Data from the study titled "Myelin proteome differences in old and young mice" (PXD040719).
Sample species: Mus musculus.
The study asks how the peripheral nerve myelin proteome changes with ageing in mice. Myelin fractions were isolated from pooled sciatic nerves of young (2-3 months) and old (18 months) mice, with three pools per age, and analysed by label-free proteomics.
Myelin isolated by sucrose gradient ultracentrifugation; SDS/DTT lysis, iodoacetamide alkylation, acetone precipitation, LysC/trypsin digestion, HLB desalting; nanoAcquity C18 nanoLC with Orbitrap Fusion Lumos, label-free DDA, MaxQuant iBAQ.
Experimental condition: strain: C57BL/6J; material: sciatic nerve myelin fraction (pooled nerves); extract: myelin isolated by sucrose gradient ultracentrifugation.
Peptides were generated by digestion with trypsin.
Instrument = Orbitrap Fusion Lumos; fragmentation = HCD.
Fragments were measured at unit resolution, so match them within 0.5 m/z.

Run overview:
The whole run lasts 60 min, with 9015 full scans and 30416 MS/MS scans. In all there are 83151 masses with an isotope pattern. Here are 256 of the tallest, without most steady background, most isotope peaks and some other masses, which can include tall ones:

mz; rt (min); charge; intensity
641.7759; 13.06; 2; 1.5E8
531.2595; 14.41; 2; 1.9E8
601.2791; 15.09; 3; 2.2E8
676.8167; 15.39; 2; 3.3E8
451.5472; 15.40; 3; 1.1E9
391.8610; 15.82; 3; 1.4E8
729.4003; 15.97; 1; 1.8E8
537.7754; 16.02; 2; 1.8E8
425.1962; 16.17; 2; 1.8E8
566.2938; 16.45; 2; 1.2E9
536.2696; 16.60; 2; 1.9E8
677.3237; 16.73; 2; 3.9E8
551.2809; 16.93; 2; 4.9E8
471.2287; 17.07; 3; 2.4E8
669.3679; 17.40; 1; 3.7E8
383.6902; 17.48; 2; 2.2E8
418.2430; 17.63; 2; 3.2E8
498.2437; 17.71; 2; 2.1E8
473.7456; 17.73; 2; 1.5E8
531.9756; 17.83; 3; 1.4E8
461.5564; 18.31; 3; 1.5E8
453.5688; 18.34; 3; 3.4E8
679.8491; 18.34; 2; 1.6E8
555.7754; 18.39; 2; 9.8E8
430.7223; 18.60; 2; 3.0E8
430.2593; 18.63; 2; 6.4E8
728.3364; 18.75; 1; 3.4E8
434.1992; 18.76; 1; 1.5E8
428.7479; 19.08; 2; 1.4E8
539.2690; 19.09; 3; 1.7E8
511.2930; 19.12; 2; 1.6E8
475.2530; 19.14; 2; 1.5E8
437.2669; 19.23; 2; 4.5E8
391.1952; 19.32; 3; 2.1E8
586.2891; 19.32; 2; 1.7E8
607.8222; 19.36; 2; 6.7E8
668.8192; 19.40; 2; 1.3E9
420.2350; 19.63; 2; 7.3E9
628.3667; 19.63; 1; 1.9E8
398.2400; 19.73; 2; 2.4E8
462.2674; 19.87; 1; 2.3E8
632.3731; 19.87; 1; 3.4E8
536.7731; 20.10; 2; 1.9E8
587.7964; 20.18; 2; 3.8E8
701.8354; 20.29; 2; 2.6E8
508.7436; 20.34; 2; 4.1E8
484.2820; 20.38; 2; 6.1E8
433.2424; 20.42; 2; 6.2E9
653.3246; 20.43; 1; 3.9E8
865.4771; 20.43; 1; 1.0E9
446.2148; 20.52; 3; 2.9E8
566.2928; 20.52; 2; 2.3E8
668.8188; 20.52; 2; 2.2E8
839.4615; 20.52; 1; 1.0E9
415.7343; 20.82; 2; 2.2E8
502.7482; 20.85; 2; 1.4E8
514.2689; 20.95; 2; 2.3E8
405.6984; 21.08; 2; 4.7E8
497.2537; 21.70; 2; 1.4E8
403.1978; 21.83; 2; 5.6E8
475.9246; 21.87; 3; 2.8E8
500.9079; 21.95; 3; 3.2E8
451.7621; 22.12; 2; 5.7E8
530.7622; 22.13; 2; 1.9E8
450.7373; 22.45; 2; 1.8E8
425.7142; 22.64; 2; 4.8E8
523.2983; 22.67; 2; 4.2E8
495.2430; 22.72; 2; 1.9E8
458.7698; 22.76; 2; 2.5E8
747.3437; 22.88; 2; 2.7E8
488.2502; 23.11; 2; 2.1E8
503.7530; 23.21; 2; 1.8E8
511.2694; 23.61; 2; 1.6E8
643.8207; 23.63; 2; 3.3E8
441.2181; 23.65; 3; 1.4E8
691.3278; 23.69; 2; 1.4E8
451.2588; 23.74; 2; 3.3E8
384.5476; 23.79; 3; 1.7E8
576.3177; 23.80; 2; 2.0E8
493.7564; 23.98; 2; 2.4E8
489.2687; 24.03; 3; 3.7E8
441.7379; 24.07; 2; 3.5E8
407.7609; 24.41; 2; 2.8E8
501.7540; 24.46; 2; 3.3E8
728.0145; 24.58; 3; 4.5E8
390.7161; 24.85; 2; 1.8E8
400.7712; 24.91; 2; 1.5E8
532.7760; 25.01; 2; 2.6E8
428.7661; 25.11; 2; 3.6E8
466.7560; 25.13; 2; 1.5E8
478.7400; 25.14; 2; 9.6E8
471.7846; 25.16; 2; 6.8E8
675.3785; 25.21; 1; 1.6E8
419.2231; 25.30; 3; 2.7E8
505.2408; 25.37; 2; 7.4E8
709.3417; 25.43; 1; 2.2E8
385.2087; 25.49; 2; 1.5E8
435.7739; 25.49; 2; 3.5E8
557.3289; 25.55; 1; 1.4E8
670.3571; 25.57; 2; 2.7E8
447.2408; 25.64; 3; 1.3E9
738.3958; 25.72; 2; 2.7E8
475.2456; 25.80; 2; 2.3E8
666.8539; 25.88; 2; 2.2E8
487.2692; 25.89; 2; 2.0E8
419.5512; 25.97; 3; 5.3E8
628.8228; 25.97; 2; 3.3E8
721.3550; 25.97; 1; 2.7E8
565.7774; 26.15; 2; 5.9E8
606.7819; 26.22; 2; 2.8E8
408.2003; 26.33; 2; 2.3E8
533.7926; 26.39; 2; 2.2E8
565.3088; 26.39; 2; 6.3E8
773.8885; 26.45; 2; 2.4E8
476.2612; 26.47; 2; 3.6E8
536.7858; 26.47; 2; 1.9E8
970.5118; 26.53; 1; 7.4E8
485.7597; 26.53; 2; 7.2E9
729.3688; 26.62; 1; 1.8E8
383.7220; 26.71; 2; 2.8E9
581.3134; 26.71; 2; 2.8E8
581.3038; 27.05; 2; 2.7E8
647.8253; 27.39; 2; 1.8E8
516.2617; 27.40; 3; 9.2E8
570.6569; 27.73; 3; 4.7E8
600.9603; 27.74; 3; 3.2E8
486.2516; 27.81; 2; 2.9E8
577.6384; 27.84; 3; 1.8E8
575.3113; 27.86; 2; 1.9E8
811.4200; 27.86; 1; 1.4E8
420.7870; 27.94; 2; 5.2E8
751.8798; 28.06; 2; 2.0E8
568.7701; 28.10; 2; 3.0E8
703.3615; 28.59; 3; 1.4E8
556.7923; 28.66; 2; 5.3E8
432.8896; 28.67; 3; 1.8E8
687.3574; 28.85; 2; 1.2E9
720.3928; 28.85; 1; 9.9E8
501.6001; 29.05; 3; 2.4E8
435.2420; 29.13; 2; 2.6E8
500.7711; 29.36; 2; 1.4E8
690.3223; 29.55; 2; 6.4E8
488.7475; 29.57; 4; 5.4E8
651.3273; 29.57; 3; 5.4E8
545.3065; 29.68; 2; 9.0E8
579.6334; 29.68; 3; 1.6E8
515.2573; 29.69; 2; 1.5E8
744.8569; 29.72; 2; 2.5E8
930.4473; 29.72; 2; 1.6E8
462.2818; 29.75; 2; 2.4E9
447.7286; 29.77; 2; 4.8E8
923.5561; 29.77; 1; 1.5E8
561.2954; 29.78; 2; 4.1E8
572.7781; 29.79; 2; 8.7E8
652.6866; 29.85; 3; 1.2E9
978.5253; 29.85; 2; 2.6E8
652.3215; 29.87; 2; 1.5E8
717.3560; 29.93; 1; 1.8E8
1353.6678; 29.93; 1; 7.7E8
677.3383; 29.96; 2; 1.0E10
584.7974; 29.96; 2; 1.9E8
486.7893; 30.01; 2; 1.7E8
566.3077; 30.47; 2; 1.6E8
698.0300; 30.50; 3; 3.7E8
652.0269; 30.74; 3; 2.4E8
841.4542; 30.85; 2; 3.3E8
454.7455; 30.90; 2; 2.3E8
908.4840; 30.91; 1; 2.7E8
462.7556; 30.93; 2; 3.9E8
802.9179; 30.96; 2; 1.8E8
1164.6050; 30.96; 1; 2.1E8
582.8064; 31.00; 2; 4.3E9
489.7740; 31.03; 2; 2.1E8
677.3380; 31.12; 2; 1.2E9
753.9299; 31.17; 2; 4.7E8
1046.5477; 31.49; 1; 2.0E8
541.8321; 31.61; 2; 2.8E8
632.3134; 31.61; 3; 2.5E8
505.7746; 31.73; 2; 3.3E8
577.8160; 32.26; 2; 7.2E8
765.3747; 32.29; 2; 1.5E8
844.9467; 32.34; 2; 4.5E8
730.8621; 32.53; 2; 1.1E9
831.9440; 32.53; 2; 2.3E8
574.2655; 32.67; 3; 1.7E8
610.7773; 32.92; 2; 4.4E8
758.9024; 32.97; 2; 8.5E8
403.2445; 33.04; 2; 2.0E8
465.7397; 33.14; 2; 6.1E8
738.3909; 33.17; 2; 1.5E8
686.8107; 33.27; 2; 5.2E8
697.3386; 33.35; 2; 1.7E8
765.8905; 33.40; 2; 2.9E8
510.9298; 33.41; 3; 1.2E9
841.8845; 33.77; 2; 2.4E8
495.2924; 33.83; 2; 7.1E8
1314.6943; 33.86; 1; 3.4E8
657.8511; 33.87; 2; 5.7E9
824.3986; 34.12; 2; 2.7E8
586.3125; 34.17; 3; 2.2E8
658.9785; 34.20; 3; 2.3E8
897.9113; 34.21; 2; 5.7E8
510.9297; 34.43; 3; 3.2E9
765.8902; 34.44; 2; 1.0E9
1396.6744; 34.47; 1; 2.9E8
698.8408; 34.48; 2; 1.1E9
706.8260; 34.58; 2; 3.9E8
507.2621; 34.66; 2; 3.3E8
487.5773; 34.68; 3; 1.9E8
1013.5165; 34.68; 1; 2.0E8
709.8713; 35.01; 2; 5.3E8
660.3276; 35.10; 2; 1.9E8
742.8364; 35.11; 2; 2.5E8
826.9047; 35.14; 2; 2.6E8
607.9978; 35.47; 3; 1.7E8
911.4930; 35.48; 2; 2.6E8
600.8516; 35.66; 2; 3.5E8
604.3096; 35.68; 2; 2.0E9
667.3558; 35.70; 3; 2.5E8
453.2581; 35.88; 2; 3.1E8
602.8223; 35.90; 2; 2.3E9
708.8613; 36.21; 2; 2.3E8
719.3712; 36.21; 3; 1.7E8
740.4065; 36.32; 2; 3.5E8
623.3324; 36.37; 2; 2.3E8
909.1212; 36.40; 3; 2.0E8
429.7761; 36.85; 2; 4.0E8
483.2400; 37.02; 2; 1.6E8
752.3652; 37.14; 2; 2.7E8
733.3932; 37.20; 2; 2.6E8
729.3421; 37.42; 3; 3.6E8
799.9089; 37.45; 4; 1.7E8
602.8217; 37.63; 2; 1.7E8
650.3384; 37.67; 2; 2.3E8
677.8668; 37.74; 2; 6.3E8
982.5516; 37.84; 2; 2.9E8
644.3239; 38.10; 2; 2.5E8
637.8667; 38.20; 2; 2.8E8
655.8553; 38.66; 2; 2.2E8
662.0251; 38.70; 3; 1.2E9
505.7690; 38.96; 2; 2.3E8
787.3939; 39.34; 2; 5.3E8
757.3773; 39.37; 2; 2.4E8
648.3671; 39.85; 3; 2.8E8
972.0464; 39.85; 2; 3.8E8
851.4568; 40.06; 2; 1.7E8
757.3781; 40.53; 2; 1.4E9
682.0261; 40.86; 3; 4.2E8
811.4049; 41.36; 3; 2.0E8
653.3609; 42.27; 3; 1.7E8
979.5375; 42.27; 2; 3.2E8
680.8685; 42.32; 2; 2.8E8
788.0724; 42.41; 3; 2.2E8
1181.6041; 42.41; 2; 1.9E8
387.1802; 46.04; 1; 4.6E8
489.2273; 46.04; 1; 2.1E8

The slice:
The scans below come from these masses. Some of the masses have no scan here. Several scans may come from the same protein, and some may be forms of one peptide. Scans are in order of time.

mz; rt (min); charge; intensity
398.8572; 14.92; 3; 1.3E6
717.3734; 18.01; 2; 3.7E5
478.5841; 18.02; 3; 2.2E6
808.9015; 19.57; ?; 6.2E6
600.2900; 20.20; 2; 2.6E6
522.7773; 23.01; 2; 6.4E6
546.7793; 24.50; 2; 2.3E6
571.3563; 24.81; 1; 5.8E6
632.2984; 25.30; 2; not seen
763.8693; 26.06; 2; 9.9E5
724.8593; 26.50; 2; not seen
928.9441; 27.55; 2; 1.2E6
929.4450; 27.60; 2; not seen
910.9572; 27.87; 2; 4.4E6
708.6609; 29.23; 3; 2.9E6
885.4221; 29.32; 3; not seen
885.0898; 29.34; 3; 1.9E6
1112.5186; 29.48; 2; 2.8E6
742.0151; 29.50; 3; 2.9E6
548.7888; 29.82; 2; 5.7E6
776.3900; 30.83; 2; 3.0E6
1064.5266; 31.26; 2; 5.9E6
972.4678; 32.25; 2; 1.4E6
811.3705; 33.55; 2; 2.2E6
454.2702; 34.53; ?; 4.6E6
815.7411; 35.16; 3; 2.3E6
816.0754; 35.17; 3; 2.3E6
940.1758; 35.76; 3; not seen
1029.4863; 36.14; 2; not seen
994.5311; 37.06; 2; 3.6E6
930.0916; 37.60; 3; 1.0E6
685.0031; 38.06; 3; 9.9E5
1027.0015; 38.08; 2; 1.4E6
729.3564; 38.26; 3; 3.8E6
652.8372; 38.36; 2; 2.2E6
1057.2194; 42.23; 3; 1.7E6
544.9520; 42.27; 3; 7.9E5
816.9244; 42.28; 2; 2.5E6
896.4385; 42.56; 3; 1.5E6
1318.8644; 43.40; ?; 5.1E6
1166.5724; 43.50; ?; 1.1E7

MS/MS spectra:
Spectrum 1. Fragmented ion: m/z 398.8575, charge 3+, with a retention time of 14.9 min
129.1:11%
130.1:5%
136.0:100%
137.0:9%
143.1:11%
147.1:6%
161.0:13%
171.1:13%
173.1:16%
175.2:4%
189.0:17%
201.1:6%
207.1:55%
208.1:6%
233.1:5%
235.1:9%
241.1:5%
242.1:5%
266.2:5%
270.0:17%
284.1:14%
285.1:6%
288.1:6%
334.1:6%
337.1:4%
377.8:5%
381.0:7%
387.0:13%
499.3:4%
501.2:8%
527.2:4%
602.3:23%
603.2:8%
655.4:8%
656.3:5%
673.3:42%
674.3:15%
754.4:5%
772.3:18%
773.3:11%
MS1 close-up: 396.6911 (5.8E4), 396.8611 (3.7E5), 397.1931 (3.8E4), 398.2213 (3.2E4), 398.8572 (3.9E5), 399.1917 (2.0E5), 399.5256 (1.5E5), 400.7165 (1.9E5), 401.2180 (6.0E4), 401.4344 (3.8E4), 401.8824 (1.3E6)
Best hit: AYSTVATNCHK (prob. 99%)
Assignments: 136.0 imm(Y), 207.1 a2+, 673.3 y6+, 602.3 y5+, 772.3 y7+, 674.3 y6+ isotope, 284.1 y2+, 387.0 y7++ or y3+, 143.1 y2++, 773.3 y7+ isotope, 129.1 y1-H2O+, 235.1 b2+, 603.2 y5+ isotope, 501.2 y4+, 147.1 y1+, 288.1 b6-H2O++, 266.2 y2-H2O+, 377.8 y7-H2O++, 337.1 y6++

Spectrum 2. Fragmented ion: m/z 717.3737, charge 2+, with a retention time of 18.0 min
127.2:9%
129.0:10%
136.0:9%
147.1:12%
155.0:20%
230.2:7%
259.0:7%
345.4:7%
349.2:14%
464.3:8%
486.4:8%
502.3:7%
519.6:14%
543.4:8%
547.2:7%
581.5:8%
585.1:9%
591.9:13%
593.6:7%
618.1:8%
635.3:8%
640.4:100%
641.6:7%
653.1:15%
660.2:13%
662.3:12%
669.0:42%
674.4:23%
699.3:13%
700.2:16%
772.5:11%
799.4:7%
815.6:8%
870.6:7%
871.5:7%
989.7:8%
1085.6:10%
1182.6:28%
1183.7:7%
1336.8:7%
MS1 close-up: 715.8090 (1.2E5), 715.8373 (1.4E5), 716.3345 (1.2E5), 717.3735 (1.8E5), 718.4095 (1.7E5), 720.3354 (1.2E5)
Best hit: PGPPTNAHVVDTTK (prob. 99%)
Assignments: 640.4 y12++, 669.0 y13++, 1182.6 y11+, 155.0 b2+, 349.2 y3+ or b4+, 591.9 y11++, 662.3 y6+, 147.1 y1+, 772.5 b8+, 1085.6 y10+ or b11+, 129.0 y1-H2O+, 127.2 a2+, 635.3 b7+, 543.4 y10++ or b11++, 464.3 y4+, 871.5 b9+, 547.2 b6-NH3+, 1336.8 y13+, 1183.7 y11+ isotope, 870.6 y8+, 799.4 y7+, 230.2 y2-H2O+

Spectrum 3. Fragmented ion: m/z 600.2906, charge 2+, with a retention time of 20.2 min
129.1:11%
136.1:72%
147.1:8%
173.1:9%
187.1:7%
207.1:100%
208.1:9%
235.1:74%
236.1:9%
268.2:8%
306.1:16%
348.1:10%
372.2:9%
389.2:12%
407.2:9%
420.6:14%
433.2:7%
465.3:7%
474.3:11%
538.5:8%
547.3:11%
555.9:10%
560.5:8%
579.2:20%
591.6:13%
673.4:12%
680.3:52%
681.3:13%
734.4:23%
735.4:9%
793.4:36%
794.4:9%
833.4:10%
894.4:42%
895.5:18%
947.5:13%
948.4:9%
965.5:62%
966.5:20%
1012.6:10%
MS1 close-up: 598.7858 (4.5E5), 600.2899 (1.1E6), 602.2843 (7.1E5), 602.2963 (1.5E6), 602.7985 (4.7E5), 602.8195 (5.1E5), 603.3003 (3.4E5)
Best hit: AYATITNNCTK (prob. 99%)
Assignments: 207.1 a2+, 235.1 b2+, 136.1 imm(Y), 965.5 y9+, 680.3 y6+, 894.4 y8+, 793.4 y7+, 579.2 y5+, 966.5 y9+ isotope, 895.5 y8+ isotope, 306.1 b3+, 681.3 y6+ isotope, 947.5 y9-H2O+, 591.6 parent-H2O++, 389.2 b4-H2O+, 474.3 y9-H2O++, 129.1 y1-H2O+, 555.9 y10-H2O++, 794.4 y7+ isotope, 407.2 b4+, 735.4 b7+, 147.1 y1+, 465.3 y4+

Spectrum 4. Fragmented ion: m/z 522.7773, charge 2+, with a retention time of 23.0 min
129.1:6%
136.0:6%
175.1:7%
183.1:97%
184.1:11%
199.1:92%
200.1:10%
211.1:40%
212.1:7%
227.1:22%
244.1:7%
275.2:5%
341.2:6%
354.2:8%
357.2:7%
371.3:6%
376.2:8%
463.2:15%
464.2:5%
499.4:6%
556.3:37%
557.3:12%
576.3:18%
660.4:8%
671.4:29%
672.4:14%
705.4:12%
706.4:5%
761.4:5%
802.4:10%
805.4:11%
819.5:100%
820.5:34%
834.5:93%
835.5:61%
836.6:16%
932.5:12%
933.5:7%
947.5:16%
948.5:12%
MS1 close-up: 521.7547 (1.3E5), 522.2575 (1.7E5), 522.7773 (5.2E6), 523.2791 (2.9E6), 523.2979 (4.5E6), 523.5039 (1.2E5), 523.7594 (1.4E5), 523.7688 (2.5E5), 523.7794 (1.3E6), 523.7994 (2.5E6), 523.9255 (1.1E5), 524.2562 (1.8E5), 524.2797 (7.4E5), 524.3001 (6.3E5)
Best hit: PIYDGGAPVR (prob. 99%)
Assignments: 183.1 a2+, 834.5 y8+, 835.5 y8+ isotope, 211.1 b2+, 556.3 y6+, 671.4 y7+, 947.5 y9+, 672.4 y7+ isotope, 948.5 y9+ isotope, 557.3 y6+ isotope, 354.2 y3-NH3+, 357.2 b3-NH3+, 175.1 y1+, 136.0 imm(Y), 499.4 y5+, 371.3 y3+

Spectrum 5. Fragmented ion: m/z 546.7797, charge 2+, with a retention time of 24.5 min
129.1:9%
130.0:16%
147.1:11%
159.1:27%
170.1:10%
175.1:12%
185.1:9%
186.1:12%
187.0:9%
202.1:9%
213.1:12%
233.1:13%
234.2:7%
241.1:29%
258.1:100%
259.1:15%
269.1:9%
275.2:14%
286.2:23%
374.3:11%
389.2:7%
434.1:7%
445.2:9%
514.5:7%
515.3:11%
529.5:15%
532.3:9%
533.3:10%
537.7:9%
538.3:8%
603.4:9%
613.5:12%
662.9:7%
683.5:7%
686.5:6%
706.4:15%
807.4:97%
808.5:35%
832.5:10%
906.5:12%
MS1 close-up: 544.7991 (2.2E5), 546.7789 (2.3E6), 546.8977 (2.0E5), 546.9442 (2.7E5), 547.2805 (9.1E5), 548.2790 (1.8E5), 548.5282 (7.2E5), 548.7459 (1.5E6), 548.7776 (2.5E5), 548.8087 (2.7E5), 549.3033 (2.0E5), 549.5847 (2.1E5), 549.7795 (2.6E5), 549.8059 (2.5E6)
Best hit: WVTCASAVQK (prob. 99%)
Assignments: 258.1 a2+, 807.4 y8+, 808.5 y8+ isotope, 286.2 b2+, 130.0 y1-NH3+, 706.4 y7+, 275.2 y2+, 906.5 y9+, 147.1 y1+, 515.3 y5-NH3+, 374.3 y3+, 129.1 y1-H2O+, 537.7 parent-H2O++, 445.2 y4+, 532.3 y5+, 603.4 y6+, 514.5 y5-H2O+

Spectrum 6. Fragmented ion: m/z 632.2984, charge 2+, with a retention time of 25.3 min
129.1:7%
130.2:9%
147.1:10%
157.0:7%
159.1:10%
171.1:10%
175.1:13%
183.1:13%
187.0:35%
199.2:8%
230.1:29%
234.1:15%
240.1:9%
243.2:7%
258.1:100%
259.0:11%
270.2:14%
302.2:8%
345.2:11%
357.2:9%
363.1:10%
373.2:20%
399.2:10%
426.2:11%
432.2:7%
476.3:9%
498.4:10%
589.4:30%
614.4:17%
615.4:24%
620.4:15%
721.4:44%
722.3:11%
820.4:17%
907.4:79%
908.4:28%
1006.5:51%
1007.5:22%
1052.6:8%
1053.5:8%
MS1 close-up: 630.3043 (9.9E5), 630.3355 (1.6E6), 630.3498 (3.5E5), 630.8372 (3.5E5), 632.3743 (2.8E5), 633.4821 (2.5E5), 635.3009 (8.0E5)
Best hit: AWVSVTNNCNR (prob. 99%)
Assignments: 258.1 b2+, 907.4 y8+, 1006.5 y9+, 721.4 y6+, 230.1 a2+, 908.4 y8+ isotope, 1007.5 y9+ isotope, 820.4 y7+, 620.4 y5+, 175.1 y1+, 426.2 b4-H2O+, 722.3 y6+ isotope, 159.1 imm(W), 240.1 b2-H2O+, 357.2 b3+

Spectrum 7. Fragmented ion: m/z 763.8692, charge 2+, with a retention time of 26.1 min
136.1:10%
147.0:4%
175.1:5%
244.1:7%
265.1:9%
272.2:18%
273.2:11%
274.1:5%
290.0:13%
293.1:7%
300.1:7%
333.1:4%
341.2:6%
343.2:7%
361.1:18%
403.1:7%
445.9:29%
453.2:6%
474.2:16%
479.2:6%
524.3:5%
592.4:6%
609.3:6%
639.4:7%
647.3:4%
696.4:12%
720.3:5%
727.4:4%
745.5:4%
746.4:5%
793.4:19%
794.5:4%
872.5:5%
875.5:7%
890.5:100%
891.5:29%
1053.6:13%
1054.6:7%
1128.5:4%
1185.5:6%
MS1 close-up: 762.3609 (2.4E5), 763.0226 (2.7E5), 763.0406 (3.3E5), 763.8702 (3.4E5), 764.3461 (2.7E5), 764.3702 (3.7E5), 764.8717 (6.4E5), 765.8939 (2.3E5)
Best hit: ACDALYPPGPPSNPK (prob. 99%)
Assignments: 890.5 y9+, 445.9 y9++, 891.5 y9+ isotope, 793.4 y8+, 361.1 b4+, 272.2 b3-H2O+, 474.2 b5+, 1053.6 y10+, 290.0 b3+, 696.4 y7+, 136.1 imm(Y), 343.2 b4-H2O+, 639.4 y6+, 244.1 y2+, 341.2 y3-NH3+, 609.3 a6+, 524.3 y5-H2O+, 175.1 b2+, 872.5 y9-H2O+, 333.1 a4+, 794.5 y8+ isotope

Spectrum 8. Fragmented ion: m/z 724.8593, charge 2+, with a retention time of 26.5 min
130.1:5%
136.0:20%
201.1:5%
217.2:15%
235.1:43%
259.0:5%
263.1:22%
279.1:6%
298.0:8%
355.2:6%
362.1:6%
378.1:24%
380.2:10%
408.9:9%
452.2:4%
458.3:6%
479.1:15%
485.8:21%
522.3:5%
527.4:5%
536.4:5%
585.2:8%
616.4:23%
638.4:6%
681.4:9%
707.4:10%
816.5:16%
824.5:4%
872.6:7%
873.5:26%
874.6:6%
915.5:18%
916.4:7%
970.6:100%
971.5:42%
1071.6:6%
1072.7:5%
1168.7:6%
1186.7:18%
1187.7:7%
Best hit: VYDTPGPCPSVSVK (prob. 90%)
Assignments: 970.6 y10+, 235.1 a2+, 971.5 y10+ isotope, 873.5 y9+, 378.1 b3+, 616.4 y6+, 263.1 b2+, 485.8 y10++, 136.0 imm(Y), 1186.7 y12+, 816.5 y8+, 479.1 b4+, 408.9 y8++, 1187.7 y12+ isotope, 1071.6 y11+, 874.6 y9+ isotope, 1168.7 y12-H2O+, 130.1 y1-NH3+, 536.4 y11++, 527.4 y11-H2O++

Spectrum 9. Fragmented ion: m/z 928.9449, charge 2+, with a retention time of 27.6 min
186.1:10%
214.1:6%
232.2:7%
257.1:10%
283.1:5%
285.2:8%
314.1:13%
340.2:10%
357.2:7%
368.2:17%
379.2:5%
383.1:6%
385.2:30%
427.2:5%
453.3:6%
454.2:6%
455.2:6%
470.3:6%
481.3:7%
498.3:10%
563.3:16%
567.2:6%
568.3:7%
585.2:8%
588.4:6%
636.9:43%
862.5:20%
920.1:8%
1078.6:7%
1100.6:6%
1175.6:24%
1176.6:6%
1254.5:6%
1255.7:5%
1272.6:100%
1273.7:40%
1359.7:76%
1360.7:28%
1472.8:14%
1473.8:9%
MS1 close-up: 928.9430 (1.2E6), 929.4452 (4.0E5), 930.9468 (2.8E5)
Best hit: NAAGAISPPSEPSDAITCR (prob. 99%)
Assignments: 1272.6 y12+, 1359.7 y13+, 636.9 y12++, 1273.7 y12+ isotope, 385.2 b5+, 1360.7 y13+ isotope, 1175.6 y11+, 862.5 y8+, 368.2 b5-NH3+, 563.3 y5+, 1472.8 y14+, 314.1 b4+, 186.1 b2+, 498.3 b6+, 257.1 b3+, 1473.8 y14+ isotope, 585.2 b7+, 920.1 parent-H2O++, 357.2 a5+, 568.3 b7-NH3+, 1078.6 y10+, 481.3 b6-NH3+, 588.4 y11++, 567.2 b7-H2O+, 1176.6 y11+ isotope, 1254.5 y12-H2O+, 470.3 a6+, 379.2 y3+

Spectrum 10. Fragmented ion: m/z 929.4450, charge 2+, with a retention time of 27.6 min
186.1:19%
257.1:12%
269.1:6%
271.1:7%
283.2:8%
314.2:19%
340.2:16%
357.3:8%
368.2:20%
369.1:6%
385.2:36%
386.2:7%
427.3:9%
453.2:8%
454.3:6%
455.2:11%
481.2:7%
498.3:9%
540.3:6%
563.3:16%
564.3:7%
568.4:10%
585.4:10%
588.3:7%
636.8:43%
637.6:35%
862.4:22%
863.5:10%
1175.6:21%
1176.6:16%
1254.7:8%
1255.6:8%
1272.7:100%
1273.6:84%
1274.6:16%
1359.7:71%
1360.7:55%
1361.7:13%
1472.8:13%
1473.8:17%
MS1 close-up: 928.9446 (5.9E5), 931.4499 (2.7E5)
Best hit: NAAGAISPPSEPSDAITCR at M+1 (prob. 99%)
Assignments: 1272.7 y12+, 1273.6 y12+ isotope, 1359.7 y13+, 1360.7 y13+ isotope, 636.8 y12++, 385.2 b5+, 862.4 y8+, 1175.6 y11+, 368.2 b5-NH3+, 314.2 b4+, 186.1 b2+, 1176.6 y11+ isotope, 563.3 y5+, 1472.8 y14+, 257.1 b3+, 863.5 y8+ isotope, 585.4 b7+, 568.4 b7-NH3+, 498.3 b6+, 357.3 a5+, 1254.7 y12-H2O+, 564.3 y5+ isotope, 386.2 b5+ isotope, 481.2 b6-NH3+, 588.3 y11++, 369.1 b5-NH3+ isotope

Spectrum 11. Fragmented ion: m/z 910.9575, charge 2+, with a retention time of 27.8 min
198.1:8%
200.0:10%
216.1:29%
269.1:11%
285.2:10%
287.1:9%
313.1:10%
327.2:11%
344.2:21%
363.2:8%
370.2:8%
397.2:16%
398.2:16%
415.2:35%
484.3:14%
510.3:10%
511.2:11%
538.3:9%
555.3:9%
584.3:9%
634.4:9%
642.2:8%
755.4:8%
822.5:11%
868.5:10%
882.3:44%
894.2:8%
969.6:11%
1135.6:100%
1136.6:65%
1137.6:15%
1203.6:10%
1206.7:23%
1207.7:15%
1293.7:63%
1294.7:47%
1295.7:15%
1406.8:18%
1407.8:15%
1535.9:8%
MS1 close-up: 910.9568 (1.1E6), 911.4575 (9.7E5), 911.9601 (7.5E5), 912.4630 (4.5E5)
Best hit: NTAGAISAPSESTGTIICK (prob. 99%)
Assignments: 1135.6 y11+, 1136.6 y11+ isotope, 1293.7 y13+, 1294.7 y13+ isotope, 415.2 b5+, 216.1 b2+, 1206.7 y12+, 344.2 b4+, 1406.8 y14+, 398.2 b5-NH3+, 397.2 b5-H2O+, 1407.8 y14+ isotope, 1207.7 y12+ isotope, 269.1 b3-H2O+, 327.2 b4-NH3+, 822.5 y8+, 510.3 b6-H2O+, 634.4 y6+, 287.1 b3+, 755.4 a9+, 363.2 y3+, 198.1 b2-H2O+

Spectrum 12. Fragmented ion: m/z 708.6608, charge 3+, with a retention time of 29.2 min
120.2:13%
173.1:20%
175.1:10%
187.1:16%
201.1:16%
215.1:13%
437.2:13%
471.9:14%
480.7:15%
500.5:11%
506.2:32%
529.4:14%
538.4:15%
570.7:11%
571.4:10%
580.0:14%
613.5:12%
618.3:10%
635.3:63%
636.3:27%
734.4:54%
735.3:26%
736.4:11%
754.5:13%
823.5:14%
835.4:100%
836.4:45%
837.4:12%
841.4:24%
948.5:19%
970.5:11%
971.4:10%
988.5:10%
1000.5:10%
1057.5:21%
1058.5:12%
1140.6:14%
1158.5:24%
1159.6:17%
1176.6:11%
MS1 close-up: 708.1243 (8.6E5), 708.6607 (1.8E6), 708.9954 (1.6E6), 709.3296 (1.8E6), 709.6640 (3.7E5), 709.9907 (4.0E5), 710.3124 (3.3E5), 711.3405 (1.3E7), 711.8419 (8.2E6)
Best hit: ADIHTTDSFSTLTVENCNR (prob. 99%)
Assignments: 835.4 y7+, 635.3 y5+, 734.4 y6+, 836.4 y7+ isotope, 506.2 y4+, 636.3 y5+ isotope, 735.3 y6+ isotope, 841.4 b8+, 1158.5 b11-H2O+, 1057.5 b10-H2O+, 948.5 y8+, 1159.6 b11-H2O+ isotope, 187.1 b2+, 538.4 b5+ or b10++, 529.4 b10-H2O++, 580.0 b11-H2O++, 120.2 imm(F), 754.5 b7+, 437.2 b4+, 1058.5 b10-H2O+ isotope, 970.5 b9-H2O+, 1176.6 b11+, 618.3 y5-NH3+, 175.1 y1+, 988.5 b9+

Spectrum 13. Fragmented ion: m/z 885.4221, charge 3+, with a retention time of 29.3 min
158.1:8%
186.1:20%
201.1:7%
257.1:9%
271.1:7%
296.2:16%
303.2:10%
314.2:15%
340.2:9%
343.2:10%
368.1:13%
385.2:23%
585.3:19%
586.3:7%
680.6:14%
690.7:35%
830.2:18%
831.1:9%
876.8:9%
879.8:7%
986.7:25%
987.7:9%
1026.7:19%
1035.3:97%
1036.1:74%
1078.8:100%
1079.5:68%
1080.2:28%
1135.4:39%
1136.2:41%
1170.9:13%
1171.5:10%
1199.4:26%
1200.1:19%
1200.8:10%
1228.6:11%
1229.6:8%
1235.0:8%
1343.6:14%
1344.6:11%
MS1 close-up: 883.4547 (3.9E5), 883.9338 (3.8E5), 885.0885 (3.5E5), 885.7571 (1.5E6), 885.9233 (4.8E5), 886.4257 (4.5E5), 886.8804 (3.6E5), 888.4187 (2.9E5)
Best hit: NAAGAISPPSEPSDAITCRDDLEAPR at M+1 (prob. 90%)
Assignments: 1078.8 y20++, 1035.3 y19++ or b21++, 1135.4 y21++, 690.7 y19+++, 1199.4 y23++, 986.7 y18++, 385.2 b5+, 186.1 b2+, 585.3 y5+ or b7+, 830.2 y15++, 296.2 b4-H2O+, 314.2 b4+, 680.6 y12++, 368.1 b5-NH3+, 1170.9 y22++, 343.2 y3+, 257.1 b3+, 1235.0 y24++

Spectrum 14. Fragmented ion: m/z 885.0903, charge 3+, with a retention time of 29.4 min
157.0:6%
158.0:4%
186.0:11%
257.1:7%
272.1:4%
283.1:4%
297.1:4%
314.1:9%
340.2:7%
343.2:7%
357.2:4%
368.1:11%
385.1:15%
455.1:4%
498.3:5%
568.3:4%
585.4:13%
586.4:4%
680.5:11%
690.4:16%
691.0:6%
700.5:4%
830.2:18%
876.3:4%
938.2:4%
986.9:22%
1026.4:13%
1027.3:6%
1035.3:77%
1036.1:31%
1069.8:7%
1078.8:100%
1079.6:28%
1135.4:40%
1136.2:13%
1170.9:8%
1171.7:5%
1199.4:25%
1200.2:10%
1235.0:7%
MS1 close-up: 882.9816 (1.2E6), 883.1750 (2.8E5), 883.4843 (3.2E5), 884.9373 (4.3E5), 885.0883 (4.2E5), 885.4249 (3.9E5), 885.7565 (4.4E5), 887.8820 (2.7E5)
Compared with scan 9, this peptide measures about 796.37 Da heavier. The peaks in common include scan 9's b2+, b3+, b4+, b5+ and b6+. Moved by the same mass, divided by the ion's charge: scan 9's y11++ to 986.9 (y18++ here).
Best hit: NAAGAISPPSEPSDAITCRDDLEAPR (prob. 99%)
Assignments: 1078.8 y20++, 1035.3 y19++ or b21++, 1135.4 y21++, 1199.4 y23++, 986.9 y18++, 830.2 y15++, 690.4 y19+++, 385.1 b5+, 585.4 y5+, 186.0 b2+, 368.1 b5-NH3+, 680.5 y12++, 314.1 b4+, 1170.9 y22++, 343.2 y3+, 257.1 b3+, 498.3 b6+, 938.2 y17++, 357.2 a5+, 297.1 b4-NH3+, 700.5 y6+, 455.1 y4-NH3+, 272.1 y2+, 586.4 y5+ isotope

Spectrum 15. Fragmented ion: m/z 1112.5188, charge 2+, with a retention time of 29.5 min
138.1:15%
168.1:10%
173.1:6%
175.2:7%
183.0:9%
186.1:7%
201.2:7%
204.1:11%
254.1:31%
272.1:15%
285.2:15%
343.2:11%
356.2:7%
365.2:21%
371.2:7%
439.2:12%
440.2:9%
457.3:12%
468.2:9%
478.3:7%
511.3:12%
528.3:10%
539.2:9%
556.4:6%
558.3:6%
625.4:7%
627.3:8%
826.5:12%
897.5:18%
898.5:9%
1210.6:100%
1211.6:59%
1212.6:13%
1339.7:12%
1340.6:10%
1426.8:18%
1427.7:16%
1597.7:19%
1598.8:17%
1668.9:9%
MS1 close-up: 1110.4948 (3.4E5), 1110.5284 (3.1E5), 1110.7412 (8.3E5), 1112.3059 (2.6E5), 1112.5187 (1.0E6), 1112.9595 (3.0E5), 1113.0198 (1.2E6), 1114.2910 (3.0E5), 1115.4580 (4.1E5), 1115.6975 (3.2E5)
Best hit: VTAVNAAGNSEPSEASNFISCR (prob. 99%)
Assignments: 1210.6 y11+, 1211.6 y11+ isotope, 254.1 b3-H2O+, 365.2 y3+, 1597.7 y15+, 1426.8 y13+, 897.5 y8+, 1598.8 y15+ isotope, 1427.7 y13+ isotope, 272.1 b3+, 826.5 y7+, 1339.7 y12+, 457.3 a5+, 343.2 a4+, 528.3 a6+, 1340.6 y12+ isotope, 1668.9 y16+, 468.2 b5-NH3+, 898.5 y8+ isotope, 539.2 b6-NH3+, 627.3 b7+, 625.4 y5+, 478.3 y4+, 175.2 y1+, 201.2 b2+, 371.2 b4+, 173.1 a2+, 556.4 b6+

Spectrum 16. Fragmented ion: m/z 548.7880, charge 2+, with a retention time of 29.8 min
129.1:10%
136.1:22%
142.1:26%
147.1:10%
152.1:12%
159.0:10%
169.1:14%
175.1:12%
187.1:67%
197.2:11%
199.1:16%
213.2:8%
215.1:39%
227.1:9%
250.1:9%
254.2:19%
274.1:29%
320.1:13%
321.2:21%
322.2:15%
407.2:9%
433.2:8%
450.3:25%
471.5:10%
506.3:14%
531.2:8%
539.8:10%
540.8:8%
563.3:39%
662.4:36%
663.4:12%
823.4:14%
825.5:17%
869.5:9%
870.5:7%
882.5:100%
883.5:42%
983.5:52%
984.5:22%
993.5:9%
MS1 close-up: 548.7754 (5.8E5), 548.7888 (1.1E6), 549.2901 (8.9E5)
Best hit: LTGYVLEACK (prob. 99%)
Assignments: 882.5 y8+, 187.1 a2+, 983.5 y9+, 883.5 y8+ isotope, 563.3 y5+, 215.1 b2+, 662.4 y6+, 450.3 y4+, 136.1 imm(Y), 984.5 y9+ isotope, 321.2 y3+, 254.2 b3-H2O+, 825.5 y7+, 506.3 a5+, 663.4 y6+ isotope, 197.2 b2-H2O+, 147.1 y1+, 539.8 parent-H2O++, 129.1 y1-H2O+, 250.1 y2+, 407.2 a4+, 433.2 y4-NH3+

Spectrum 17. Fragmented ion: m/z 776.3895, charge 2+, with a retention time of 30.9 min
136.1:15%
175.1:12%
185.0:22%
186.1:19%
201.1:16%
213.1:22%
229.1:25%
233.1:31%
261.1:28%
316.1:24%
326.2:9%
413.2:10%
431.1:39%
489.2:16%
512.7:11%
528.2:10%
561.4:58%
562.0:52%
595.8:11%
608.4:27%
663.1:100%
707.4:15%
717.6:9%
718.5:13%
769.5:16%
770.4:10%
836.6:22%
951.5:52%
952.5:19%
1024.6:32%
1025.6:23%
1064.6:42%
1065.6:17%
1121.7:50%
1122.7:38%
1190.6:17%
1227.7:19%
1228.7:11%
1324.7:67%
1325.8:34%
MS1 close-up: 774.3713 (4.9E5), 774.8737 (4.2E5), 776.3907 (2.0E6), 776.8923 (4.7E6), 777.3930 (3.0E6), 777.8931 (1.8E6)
Best hit: DPCDPPGTPEAIIVK (prob. 90%)
Assignments: 561.4 y11++, 1121.7 y11+, 431.1 b4+, 1122.7 y11+ isotope, 1024.6 y10+, 229.1 y2-NH3+, 316.1 b3+, 1025.6 y10+ isotope, 185.0 a2+, 213.1 b2+, 769.5 y7+, 512.7 y10++, 770.4 y7+ isotope, 528.2 b5+, 413.2 b4-H2O+

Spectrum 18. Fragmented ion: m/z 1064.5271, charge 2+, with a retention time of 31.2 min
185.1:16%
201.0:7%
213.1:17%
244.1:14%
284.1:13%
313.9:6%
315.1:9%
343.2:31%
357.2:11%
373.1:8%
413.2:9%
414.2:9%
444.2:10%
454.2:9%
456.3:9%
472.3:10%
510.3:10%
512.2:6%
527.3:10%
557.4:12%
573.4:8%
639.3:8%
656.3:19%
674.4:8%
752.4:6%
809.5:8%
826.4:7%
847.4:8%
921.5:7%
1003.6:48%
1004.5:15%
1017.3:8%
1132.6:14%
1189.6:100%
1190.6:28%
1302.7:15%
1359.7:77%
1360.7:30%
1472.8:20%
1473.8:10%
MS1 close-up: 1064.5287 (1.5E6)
Best hit: VLAENEIGIGEPCETTEPVK (prob. 99%)
Assignments: 1189.6 y11+, 1359.7 y13+, 1003.6 y9+, 343.2 y3+, 1360.7 y13+ isotope, 1190.6 y11+ isotope, 1472.8 y14+, 656.3 b6+, 213.1 b2+, 185.1 a2+, 1302.7 y12+, 1004.5 y9+ isotope, 1132.6 y10+, 284.1 b3+, 1473.8 y14+ isotope, 510.3 b5-NH3+, 527.3 b5+, 472.3 y4+, 413.2 b4+, 573.4 y5+, 639.3 b6-NH3+, 809.5 b8-NH3+, 674.4 y6+, 921.5 b9-H2O+, 826.4 b8+, 752.4 b7-NH3+

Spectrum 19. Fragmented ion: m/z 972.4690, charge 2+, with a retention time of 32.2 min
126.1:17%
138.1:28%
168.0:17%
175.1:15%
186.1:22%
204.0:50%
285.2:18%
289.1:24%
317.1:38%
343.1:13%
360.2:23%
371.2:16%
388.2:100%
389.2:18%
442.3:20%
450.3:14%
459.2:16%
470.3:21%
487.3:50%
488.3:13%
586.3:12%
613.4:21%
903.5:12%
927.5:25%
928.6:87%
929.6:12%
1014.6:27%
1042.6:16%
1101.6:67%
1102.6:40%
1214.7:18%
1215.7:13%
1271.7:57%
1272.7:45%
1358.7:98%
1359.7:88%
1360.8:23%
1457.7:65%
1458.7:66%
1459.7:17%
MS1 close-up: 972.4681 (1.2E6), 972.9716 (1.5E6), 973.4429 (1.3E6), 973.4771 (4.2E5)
Best hit: VCNAVVSGLSSGQEYQFR (prob. 99%)
Assignments: 388.2 b4+, 1358.7 y12+, 1359.7 y12+ isotope, 1101.6 y9+, 1458.7 y13+ isotope, 1457.7 y13+, 1271.7 y11+, 487.3 b5+, 1272.7 y11+ isotope, 1102.6 y9+ isotope, 317.1 b3+, 1014.6 y8+, 927.5 y7+, 289.1 a3+, 360.2 a4+, 470.3 b5-NH3+, 613.4 y4+, 1214.7 y10+, 389.2 b4+ isotope, 459.2 a5+, 371.2 b4-NH3+, 175.1 a2+ or y1+, 450.3 y3+, 1215.7 y10+ isotope, 488.3 b5+ isotope, 586.3 b6+

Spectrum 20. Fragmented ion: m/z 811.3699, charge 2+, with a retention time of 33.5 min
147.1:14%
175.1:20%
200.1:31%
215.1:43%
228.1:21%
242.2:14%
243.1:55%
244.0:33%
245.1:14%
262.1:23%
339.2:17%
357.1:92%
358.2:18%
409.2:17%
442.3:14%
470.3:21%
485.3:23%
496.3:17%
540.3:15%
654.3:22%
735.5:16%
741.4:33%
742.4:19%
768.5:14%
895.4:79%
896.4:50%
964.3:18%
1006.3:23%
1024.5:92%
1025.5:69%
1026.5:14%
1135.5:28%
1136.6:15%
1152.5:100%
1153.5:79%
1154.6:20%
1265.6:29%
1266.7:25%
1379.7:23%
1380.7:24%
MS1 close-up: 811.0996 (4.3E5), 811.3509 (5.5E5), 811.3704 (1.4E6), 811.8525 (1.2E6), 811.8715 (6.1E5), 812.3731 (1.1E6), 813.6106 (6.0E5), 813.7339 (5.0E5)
Best hit: IENLQEGCSYYFR (prob. 99%)
Assignments: 1152.5 y9+, 357.1 b3+, 1024.5 y8+, 895.4 y7+, 1153.5 y9+ isotope, 1025.5 y8+ isotope, 243.1 b2+, 896.4 y7+ isotope, 215.1 a2+, 1265.6 y10+, 1135.5 y9-NH3+, 1266.7 y10+ isotope, 1380.7 y11+ isotope, 485.3 y3+, 1379.7 y11+, 470.3 b4+, 175.1 y1+, 358.2 b3+ isotope, 339.2 b3-H2O+, 735.5 y5+, 1136.6 y9-NH3+ isotope, 442.3 a4+

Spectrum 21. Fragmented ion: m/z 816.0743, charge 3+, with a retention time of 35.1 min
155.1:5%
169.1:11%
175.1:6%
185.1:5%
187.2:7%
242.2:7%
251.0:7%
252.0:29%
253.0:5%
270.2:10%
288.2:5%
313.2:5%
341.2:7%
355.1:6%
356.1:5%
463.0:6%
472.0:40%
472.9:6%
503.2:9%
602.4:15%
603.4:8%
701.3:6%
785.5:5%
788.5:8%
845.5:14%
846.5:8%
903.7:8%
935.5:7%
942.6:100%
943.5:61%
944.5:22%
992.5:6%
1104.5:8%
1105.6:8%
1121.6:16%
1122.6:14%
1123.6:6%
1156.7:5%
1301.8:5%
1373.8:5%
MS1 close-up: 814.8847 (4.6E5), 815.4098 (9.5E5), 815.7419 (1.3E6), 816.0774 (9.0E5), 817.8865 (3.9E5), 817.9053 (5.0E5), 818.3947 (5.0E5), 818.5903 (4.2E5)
Best hit: ICAFNTEGVGEPATIPGSVVAQER at M+1 (prob. 98%)
Assignments: 942.6 y9+, 943.5 y9+ isotope, 472.0 y9++, 252.0 y4++, 1121.6 b11+, 602.4 y5+, 845.5 y8+, 1122.6 b11+ isotope, 270.2 b3-H2O+, 503.2 y4+, 846.5 y8+ isotope, 1104.5 b11-NH3+, 788.5 y7+, 935.5 b9+, 175.1 y1+, 701.3 y6+, 992.5 b10+, 288.2 b3+, 1156.7 y11+

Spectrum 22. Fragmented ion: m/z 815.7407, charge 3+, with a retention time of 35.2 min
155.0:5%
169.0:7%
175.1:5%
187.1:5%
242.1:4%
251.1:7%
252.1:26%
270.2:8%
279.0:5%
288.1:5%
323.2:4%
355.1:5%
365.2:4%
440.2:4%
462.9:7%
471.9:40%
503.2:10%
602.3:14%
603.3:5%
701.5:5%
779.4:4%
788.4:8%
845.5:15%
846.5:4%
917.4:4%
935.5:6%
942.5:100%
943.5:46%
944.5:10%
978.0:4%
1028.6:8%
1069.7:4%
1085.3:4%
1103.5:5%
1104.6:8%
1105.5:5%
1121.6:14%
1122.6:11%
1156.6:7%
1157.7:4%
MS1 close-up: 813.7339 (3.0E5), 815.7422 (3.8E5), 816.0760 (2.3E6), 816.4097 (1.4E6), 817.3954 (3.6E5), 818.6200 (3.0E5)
Best hit: ICAFNTEGVGEPATIPGSVVAQER (prob. 99%)
Assignments: 942.5 y9+, 943.5 y9+ isotope, 471.9 y9++, 252.1 y4++, 845.5 y8+, 1121.6 b11+, 602.3 y5+, 1122.6 b11+ isotope, 503.2 y4+, 788.4 y7+, 270.2 b3-H2O+, 1104.6 b11-NH3+, 1156.6 y11+, 935.5 b9+, 1103.5 b11-H2O+, 701.5 y6+, 175.1 y1+, 288.1 b3+, 1105.5 b11-NH3+ isotope, 603.3 y5+ isotope, 917.4 b9-H2O+, 846.5 y8+ isotope, 779.4 b7+

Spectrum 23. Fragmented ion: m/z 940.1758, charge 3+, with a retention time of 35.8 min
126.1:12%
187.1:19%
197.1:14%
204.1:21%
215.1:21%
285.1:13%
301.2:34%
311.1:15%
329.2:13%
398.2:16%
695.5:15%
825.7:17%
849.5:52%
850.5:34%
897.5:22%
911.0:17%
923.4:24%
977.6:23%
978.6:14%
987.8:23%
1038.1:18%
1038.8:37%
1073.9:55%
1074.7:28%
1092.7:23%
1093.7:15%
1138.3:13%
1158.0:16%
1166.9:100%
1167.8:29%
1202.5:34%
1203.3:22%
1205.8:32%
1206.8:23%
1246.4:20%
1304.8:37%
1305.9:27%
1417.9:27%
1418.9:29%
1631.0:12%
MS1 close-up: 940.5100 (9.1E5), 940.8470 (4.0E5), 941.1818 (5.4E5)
Best hit: LTNSAGEATETLNVIVLDKPGPPTGPVK (prob. 99%)
Assignments: 1166.9 y23++, 1073.9 y21++, 849.5 y9+, 1304.8 y13+, 1202.5 y24++, 850.5 y9+ isotope, 301.2 a3+, 1205.8 y12+, 1418.9 y14+ isotope, 1417.9 y14+, 1305.9 y13+ isotope, 923.4 y18++, 1206.8 y12+ isotope, 977.6 y10+, 1092.7 y11+, 987.8 y19++, 215.1 b2+, 187.1 a2+, 1038.1 y20++, 398.2 b4-H2O+, 695.5 y7+, 311.1 b3-H2O+, 1093.7 y11+ isotope, 197.1 b2-H2O+, 978.6 y10+ isotope, 1138.3 y22++, 329.2 b3+, 1631.0 y16+

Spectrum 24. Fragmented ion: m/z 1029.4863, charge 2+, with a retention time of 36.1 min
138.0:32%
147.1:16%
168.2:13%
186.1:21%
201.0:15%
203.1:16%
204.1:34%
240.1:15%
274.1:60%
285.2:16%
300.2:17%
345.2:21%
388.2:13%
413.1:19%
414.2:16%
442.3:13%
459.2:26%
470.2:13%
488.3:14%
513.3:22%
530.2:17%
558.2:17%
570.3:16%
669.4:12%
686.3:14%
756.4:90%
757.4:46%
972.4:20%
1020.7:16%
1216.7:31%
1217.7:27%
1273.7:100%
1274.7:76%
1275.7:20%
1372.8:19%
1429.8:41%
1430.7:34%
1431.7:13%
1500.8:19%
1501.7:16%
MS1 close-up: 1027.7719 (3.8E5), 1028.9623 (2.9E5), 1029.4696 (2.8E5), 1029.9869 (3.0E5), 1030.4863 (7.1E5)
Best hit: VCAVNAAGVGPFSEPSDFYK (prob. 99%)
Assignments: 1273.7 y11+, 756.4 y6+, 1274.7 y11+ isotope, 274.1 b3+, 757.4 y6+ isotope, 1429.8 y13+, 1430.7 y13+ isotope, 1216.7 y10+, 1217.7 y10+ isotope, 459.2 a5+, 186.1 b2-NH3+, 345.2 a4+, 972.4 y8+, 1500.8 y14+, 1372.8 y12+, 530.2 a6+, 558.2 b6+, 203.1 b2+, 1501.7 y14+ isotope, 147.1 y1+, 1020.7 parent-H2O++, 686.3 b8+, 470.2 b5-NH3+, 669.4 b8-NH3+

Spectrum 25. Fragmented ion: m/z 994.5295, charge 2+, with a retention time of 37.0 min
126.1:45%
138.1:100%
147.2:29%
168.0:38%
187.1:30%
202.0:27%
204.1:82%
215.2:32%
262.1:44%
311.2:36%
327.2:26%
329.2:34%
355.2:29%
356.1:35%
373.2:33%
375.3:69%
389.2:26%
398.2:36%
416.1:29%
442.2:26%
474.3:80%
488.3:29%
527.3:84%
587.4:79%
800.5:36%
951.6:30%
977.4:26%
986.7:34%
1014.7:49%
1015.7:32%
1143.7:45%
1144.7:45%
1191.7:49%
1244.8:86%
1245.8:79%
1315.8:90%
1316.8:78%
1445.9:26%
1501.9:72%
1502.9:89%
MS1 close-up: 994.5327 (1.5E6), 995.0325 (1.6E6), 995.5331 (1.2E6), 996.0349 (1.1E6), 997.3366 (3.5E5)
Compared with scan 23, the neutral mass is about 830.46 Da lighter. Shared peaks include that scan's b2+ and b3+. Shifted by that mass: scan 23's y10+ to 147.2 (y1+ here), y11+ to 262.1 (y2+ here), y12+ to 375.3 (y3+ here), y13+ to 474.3 (y4+ here), y14+ to 587.4 (y5+ here).
Best hit: LTNSAGEATETLNVIVLDK (prob. 99%)
Assignments: 1315.8 y12+, 1244.8 y11+, 527.3 b6-NH3+, 474.3 y4+, 587.4 y5+, 1245.8 y11+ isotope, 1316.8 y12+ isotope, 1501.9 y14+, 375.3 y3+, 1014.7 y9+, 1143.7 y10+, 262.1 y2+, 800.5 y7+, 311.2 b3-H2O+, 398.2 b4-H2O+, 329.2 b3+, 215.2 b2+, 1015.7 y9+ isotope, 187.1 a2+, 416.1 b4+, 147.2 y1+

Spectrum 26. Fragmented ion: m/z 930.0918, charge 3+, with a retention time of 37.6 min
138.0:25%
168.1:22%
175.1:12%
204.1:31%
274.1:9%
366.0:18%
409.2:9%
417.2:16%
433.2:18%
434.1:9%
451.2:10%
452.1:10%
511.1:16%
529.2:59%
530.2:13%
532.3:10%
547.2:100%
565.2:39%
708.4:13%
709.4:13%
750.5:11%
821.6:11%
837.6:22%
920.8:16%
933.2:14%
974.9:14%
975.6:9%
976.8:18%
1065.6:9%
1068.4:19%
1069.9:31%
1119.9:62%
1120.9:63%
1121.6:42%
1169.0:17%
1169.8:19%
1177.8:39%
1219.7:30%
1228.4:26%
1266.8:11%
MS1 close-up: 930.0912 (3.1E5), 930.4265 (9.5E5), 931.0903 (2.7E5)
Best hit: DSMTLCWSRPETDGGSDISGYIIER (prob. 99%)
Assignments: 1177.8 y21++ or b10+, 1069.9 y19++, 1228.4 y22++, 837.6 y7+ or b7+, 976.8 y18++ or b18++, 417.2 y3+ or b4-H2O+, 933.2 y17++, 175.1 y1+ or a2+, 1266.8 y12+, 750.5 y6+, 1065.6 y9+

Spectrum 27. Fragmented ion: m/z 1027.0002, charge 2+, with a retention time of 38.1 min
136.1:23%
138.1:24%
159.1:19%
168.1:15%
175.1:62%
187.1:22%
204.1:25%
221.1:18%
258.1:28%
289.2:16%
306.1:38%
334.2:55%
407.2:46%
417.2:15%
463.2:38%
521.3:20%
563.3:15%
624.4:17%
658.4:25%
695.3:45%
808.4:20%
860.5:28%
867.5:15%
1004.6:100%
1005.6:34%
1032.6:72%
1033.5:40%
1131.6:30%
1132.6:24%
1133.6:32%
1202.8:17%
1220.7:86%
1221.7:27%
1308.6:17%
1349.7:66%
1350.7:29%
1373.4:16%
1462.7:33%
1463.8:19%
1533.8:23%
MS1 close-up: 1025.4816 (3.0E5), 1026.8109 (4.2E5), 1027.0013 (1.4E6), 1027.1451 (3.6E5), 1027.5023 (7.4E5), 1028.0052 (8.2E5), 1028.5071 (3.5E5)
Best hit: YGIGEALESEPVIACNPYK (prob. 99%)
Assignments: 1004.6 y9+, 1220.7 y11+, 1349.7 y12+, 334.2 b3+, 407.2 y3+, 695.3 y6+, 306.1 a3+, 1005.6 y9+ isotope, 1462.7 y13+, 1133.6 y10+, 1350.7 y12+ isotope, 860.5 y16++, 1221.7 y11+ isotope, 204.1 b2-NH3+, 1533.8 y14+, 808.4 y7+, 521.3 y4+, 1463.8 y13+ isotope, 221.1 b2+, 624.4 y5+, 563.3 a6+

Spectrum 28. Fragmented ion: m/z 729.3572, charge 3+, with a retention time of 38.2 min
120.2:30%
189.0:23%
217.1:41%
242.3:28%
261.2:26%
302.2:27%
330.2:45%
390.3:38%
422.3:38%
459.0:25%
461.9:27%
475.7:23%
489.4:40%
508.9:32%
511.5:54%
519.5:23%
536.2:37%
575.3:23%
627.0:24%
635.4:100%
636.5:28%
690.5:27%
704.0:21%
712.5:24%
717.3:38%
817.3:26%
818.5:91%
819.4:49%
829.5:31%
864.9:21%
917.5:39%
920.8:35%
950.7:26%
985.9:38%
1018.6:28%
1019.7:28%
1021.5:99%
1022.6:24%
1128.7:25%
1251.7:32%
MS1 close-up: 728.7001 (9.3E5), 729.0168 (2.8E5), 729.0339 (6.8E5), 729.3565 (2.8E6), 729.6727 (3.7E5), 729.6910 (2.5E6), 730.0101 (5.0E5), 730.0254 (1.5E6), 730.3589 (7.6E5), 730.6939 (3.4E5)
Best hit: ANHVNVPDCAFTVTDLVEGGK (prob. 99%)
Assignments: 635.4 b6+ or b12++, 1021.5 b10+, 818.5 y8+, 511.5 b10++, 819.4 y8+ isotope, 489.4 y5+, 917.5 y9+, 390.3 y4+, 422.3 b4+, 717.3 y7+, 829.5 b8-H2O+, 120.2 imm(F), 1018.6 y10+, 261.2 y3+, 1022.6 b10+ isotope, 475.7 b9++

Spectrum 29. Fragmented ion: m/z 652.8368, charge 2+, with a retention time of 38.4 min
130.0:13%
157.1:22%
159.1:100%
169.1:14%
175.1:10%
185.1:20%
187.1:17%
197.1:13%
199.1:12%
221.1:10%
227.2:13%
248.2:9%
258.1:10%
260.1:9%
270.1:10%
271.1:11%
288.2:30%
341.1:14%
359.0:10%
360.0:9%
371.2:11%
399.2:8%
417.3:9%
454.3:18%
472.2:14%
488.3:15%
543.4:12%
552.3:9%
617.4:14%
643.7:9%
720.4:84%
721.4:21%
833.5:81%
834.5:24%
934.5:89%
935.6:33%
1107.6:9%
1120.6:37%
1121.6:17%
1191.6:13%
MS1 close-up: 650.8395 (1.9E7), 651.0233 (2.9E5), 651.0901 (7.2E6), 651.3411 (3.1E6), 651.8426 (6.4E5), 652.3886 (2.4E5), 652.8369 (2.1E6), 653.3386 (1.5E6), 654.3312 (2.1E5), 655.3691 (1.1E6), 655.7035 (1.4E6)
Best hit: LAWTICEAELR (prob. 99%)
Assignments: 159.1 imm(W), 934.5 y8+, 720.4 y6+, 833.5 y7+, 1120.6 y9+, 935.6 y8+ isotope, 288.2 y2+, 834.5 y7+ isotope, 157.1 a2+ or y1-H2O+, 721.4 y6+ isotope, 185.1 b2+, 454.3 b4-H2O+, 1121.6 y9+ isotope, 488.3 y4+, 617.4 y5+, 472.2 b4+, 1191.6 y10+, 271.1 y2-NH3+, 371.2 b3+, 175.1 y1+, 643.7 parent-H2O++, 417.3 y3+, 399.2 y3-H2O+

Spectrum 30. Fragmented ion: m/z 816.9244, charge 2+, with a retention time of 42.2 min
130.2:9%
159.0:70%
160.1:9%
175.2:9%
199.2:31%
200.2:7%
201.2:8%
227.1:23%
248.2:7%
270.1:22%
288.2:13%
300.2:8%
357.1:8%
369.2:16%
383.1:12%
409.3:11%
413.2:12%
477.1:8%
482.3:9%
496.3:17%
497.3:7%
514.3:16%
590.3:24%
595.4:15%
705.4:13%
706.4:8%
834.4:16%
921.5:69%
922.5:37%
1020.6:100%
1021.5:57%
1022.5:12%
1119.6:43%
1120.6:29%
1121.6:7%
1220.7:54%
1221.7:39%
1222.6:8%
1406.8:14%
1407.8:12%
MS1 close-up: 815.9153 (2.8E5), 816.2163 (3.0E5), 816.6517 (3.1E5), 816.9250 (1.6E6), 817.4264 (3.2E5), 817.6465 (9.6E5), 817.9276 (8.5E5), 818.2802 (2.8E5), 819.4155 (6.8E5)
Best hit: LLWTVVSEDIQACR (prob. 99%)
Assignments: 1020.6 y9+, 159.0 imm(W), 921.5 y8+, 1021.5 y9+ isotope, 1220.7 y11+, 1119.6 y10+, 1221.7 y11+ isotope, 922.5 y8+ isotope, 199.2 a2+, 1120.6 y10+ isotope, 590.3 y5+, 227.1 b2+, 496.3 b4-H2O+, 514.3 b4+, 834.4 y7+, 595.4 b5-H2O+, 1406.8 y12+, 705.4 y6+, 1407.8 y12+ isotope, 413.2 b3+, 175.2 y1+, 477.1 y4+, 497.3 b4-H2O+ isotope

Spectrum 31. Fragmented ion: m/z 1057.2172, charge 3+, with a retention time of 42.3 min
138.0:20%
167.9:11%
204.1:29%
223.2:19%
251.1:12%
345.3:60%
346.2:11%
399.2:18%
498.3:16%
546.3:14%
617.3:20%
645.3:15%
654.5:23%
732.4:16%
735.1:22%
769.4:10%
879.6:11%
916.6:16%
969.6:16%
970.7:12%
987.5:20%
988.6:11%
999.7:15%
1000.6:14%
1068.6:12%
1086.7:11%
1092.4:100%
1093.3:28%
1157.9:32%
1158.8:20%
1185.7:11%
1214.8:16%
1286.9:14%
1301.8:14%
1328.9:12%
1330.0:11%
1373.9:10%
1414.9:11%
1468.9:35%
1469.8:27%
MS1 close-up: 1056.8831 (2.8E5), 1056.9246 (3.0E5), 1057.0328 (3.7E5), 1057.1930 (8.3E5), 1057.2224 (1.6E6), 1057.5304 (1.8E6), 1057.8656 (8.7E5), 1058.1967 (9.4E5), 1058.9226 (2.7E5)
Best hit: VLPENIYGIGEPCETSDAVLVSEVPLVPTK at M+1 (prob. 60%)
Assignments: 345.3 y3+, 654.5 y6+, 969.6 y9+, 999.7 b9+, 1068.6 y10+, 970.7 y9+ isotope, 1185.7 b11+

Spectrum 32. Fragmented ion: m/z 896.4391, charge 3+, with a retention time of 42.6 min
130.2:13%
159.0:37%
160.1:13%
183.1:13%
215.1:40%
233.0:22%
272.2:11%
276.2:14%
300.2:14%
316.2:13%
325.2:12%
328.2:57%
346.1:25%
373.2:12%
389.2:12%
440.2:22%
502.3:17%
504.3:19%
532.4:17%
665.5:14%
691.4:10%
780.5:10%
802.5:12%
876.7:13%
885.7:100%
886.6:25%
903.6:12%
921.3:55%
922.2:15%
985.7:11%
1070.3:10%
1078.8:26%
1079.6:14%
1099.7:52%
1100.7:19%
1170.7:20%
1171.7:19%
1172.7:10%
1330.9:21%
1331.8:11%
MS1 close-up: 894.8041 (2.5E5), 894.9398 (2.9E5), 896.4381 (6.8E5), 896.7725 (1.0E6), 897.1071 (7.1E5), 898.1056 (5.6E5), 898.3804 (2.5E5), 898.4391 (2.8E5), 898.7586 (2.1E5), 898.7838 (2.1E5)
Best hit: MTLWWEAPLNDGCAPVTHYIIEK (prob. 99%)
Assignments: 885.7 y16++, 328.2 b3-H2O+, 921.3 y17++, 1099.7 y9+, 215.1 b2-H2O+, 159.0 imm(W), 1078.8 y19++, 346.1 b3+, 233.0 b2+, 1330.9 y12+, 1170.7 y10+, 504.3 a4+, 1100.7 y9+ isotope, 502.3 y4+, 532.4 b4+, 665.5 y5+, 276.2 y2+, 876.7 y16-H2O++, 130.2 y1-NH3+, 802.5 y6+, 903.6 y7+, 389.2 y3+, 1331.8 y12+ isotope, 985.7 y18++, 780.5 y14++

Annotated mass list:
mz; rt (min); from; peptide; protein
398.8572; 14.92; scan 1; AYSTVATNCHK; Ttn
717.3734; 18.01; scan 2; PGPPTNAHVVDTTK; Ttn
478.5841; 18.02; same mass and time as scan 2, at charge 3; PGPPTNAHVVDTTK; Ttn
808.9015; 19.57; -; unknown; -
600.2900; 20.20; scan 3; AYATITNNCTK; Ttn
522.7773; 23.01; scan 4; PIYDGGAPVR; Ttn
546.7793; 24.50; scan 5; WVTCASAVQK; Ttn
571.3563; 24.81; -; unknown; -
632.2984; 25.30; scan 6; AWVSVTNNCNR; Ttn
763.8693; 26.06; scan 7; ACDALYPPGPPSNPK; Ttn
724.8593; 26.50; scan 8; VYDTPGPCPSVSVK; Ttn
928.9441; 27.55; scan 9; NAAGAISPPSEPSDAITCR; Ttn
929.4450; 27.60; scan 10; NAAGAISPPSEPSDAITCR at M+1; Ttn
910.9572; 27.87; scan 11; NTAGAISAPSESTGTIICK; Ttn
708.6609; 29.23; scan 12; ADIHTTDSFSTLTVENCNR; Ttn
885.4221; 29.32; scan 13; NAAGAISPPSEPSDAITCRDDLEAPR at M+1; Ttn
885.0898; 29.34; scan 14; NAAGAISPPSEPSDAITCRDDLEAPR; Ttn
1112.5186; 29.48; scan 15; VTAVNAAGNSEPSEASNFISCR; Ttn
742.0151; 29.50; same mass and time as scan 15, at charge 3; VTAVNAAGNSEPSEASNFISCR; Ttn
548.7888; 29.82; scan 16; LTGYVLEACK; Ttn
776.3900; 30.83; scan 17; DPCDPPGTPEAIIVK; Ttn
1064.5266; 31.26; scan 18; VLAENEIGIGEPCETTEPVK; Ttn
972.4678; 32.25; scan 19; VCNAVVSGLSSGQEYQFR; Ttn
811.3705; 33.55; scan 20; IENLQEGCSYYFR; Ttn
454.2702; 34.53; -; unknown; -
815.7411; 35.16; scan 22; ICAFNTEGVGEPATIPGSVVAQER; Ttn
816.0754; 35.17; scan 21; ICAFNTEGVGEPATIPGSVVAQER at M+1; Ttn
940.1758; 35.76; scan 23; LTNSAGEATETLNVIVLDKPGPPTGPVK; Ttn
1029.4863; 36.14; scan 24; VCAVNAAGVGPFSEPSDFYK; Ttn
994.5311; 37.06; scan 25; LTNSAGEATETLNVIVLDK; Ttn
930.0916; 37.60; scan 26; DSMTLCWSRPETDGGSDISGYIIER; Ttn
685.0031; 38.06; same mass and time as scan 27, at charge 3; YGIGEALESEPVIACNPYK; Ttn
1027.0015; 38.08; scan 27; YGIGEALESEPVIACNPYK; Ttn
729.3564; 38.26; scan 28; ANHVNVPDCAFTVTDLVEGGK; Ttn
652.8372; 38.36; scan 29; LAWTICEAELR; Ttn
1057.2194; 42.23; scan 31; VLPENIYGIGEPCETSDAVLVSEVPLVPTK at M+1 (uncertain); Ttn, if the peptide is right
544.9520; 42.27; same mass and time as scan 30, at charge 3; LLWTVVSEDIQACR; Ttn
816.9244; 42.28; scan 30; LLWTVVSEDIQACR; Ttn
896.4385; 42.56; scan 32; MTLWWEAPLNDGCAPVTHYIIEK; Ttn
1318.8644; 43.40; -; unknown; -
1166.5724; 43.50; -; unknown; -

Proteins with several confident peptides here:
- Scans 1, 2, 3, 4, 5, 6, 7, 8, 9, 10, 11, 12, 13, 14, 15, 16, 17, 18, 19, 20, 21, 22, 23, 24, 25, 26, 27, 28, 29, 30 and 32: 28 peptides of Titin (Ttn, A2ASS6). These scans cover residues 21912-21921, 22112-22132, 22141-22159, 22306-22319, 23224-23249, 23786-23796, 24011-24038, 25308-25322, 25709-25722, 26056-26073, 26671-26689, 26785-26799, 26815-26824, 26867-26890, 27033-27043, 27048-27060, 27717-27727, 27786-27810, 28112-28122, 28929-28948, 29228-29247, 29858-29880, 30191-30209, 31104-31125, 31323-31336 and 31455-31464 of its 35213 residues. Scan 31 may belong here too.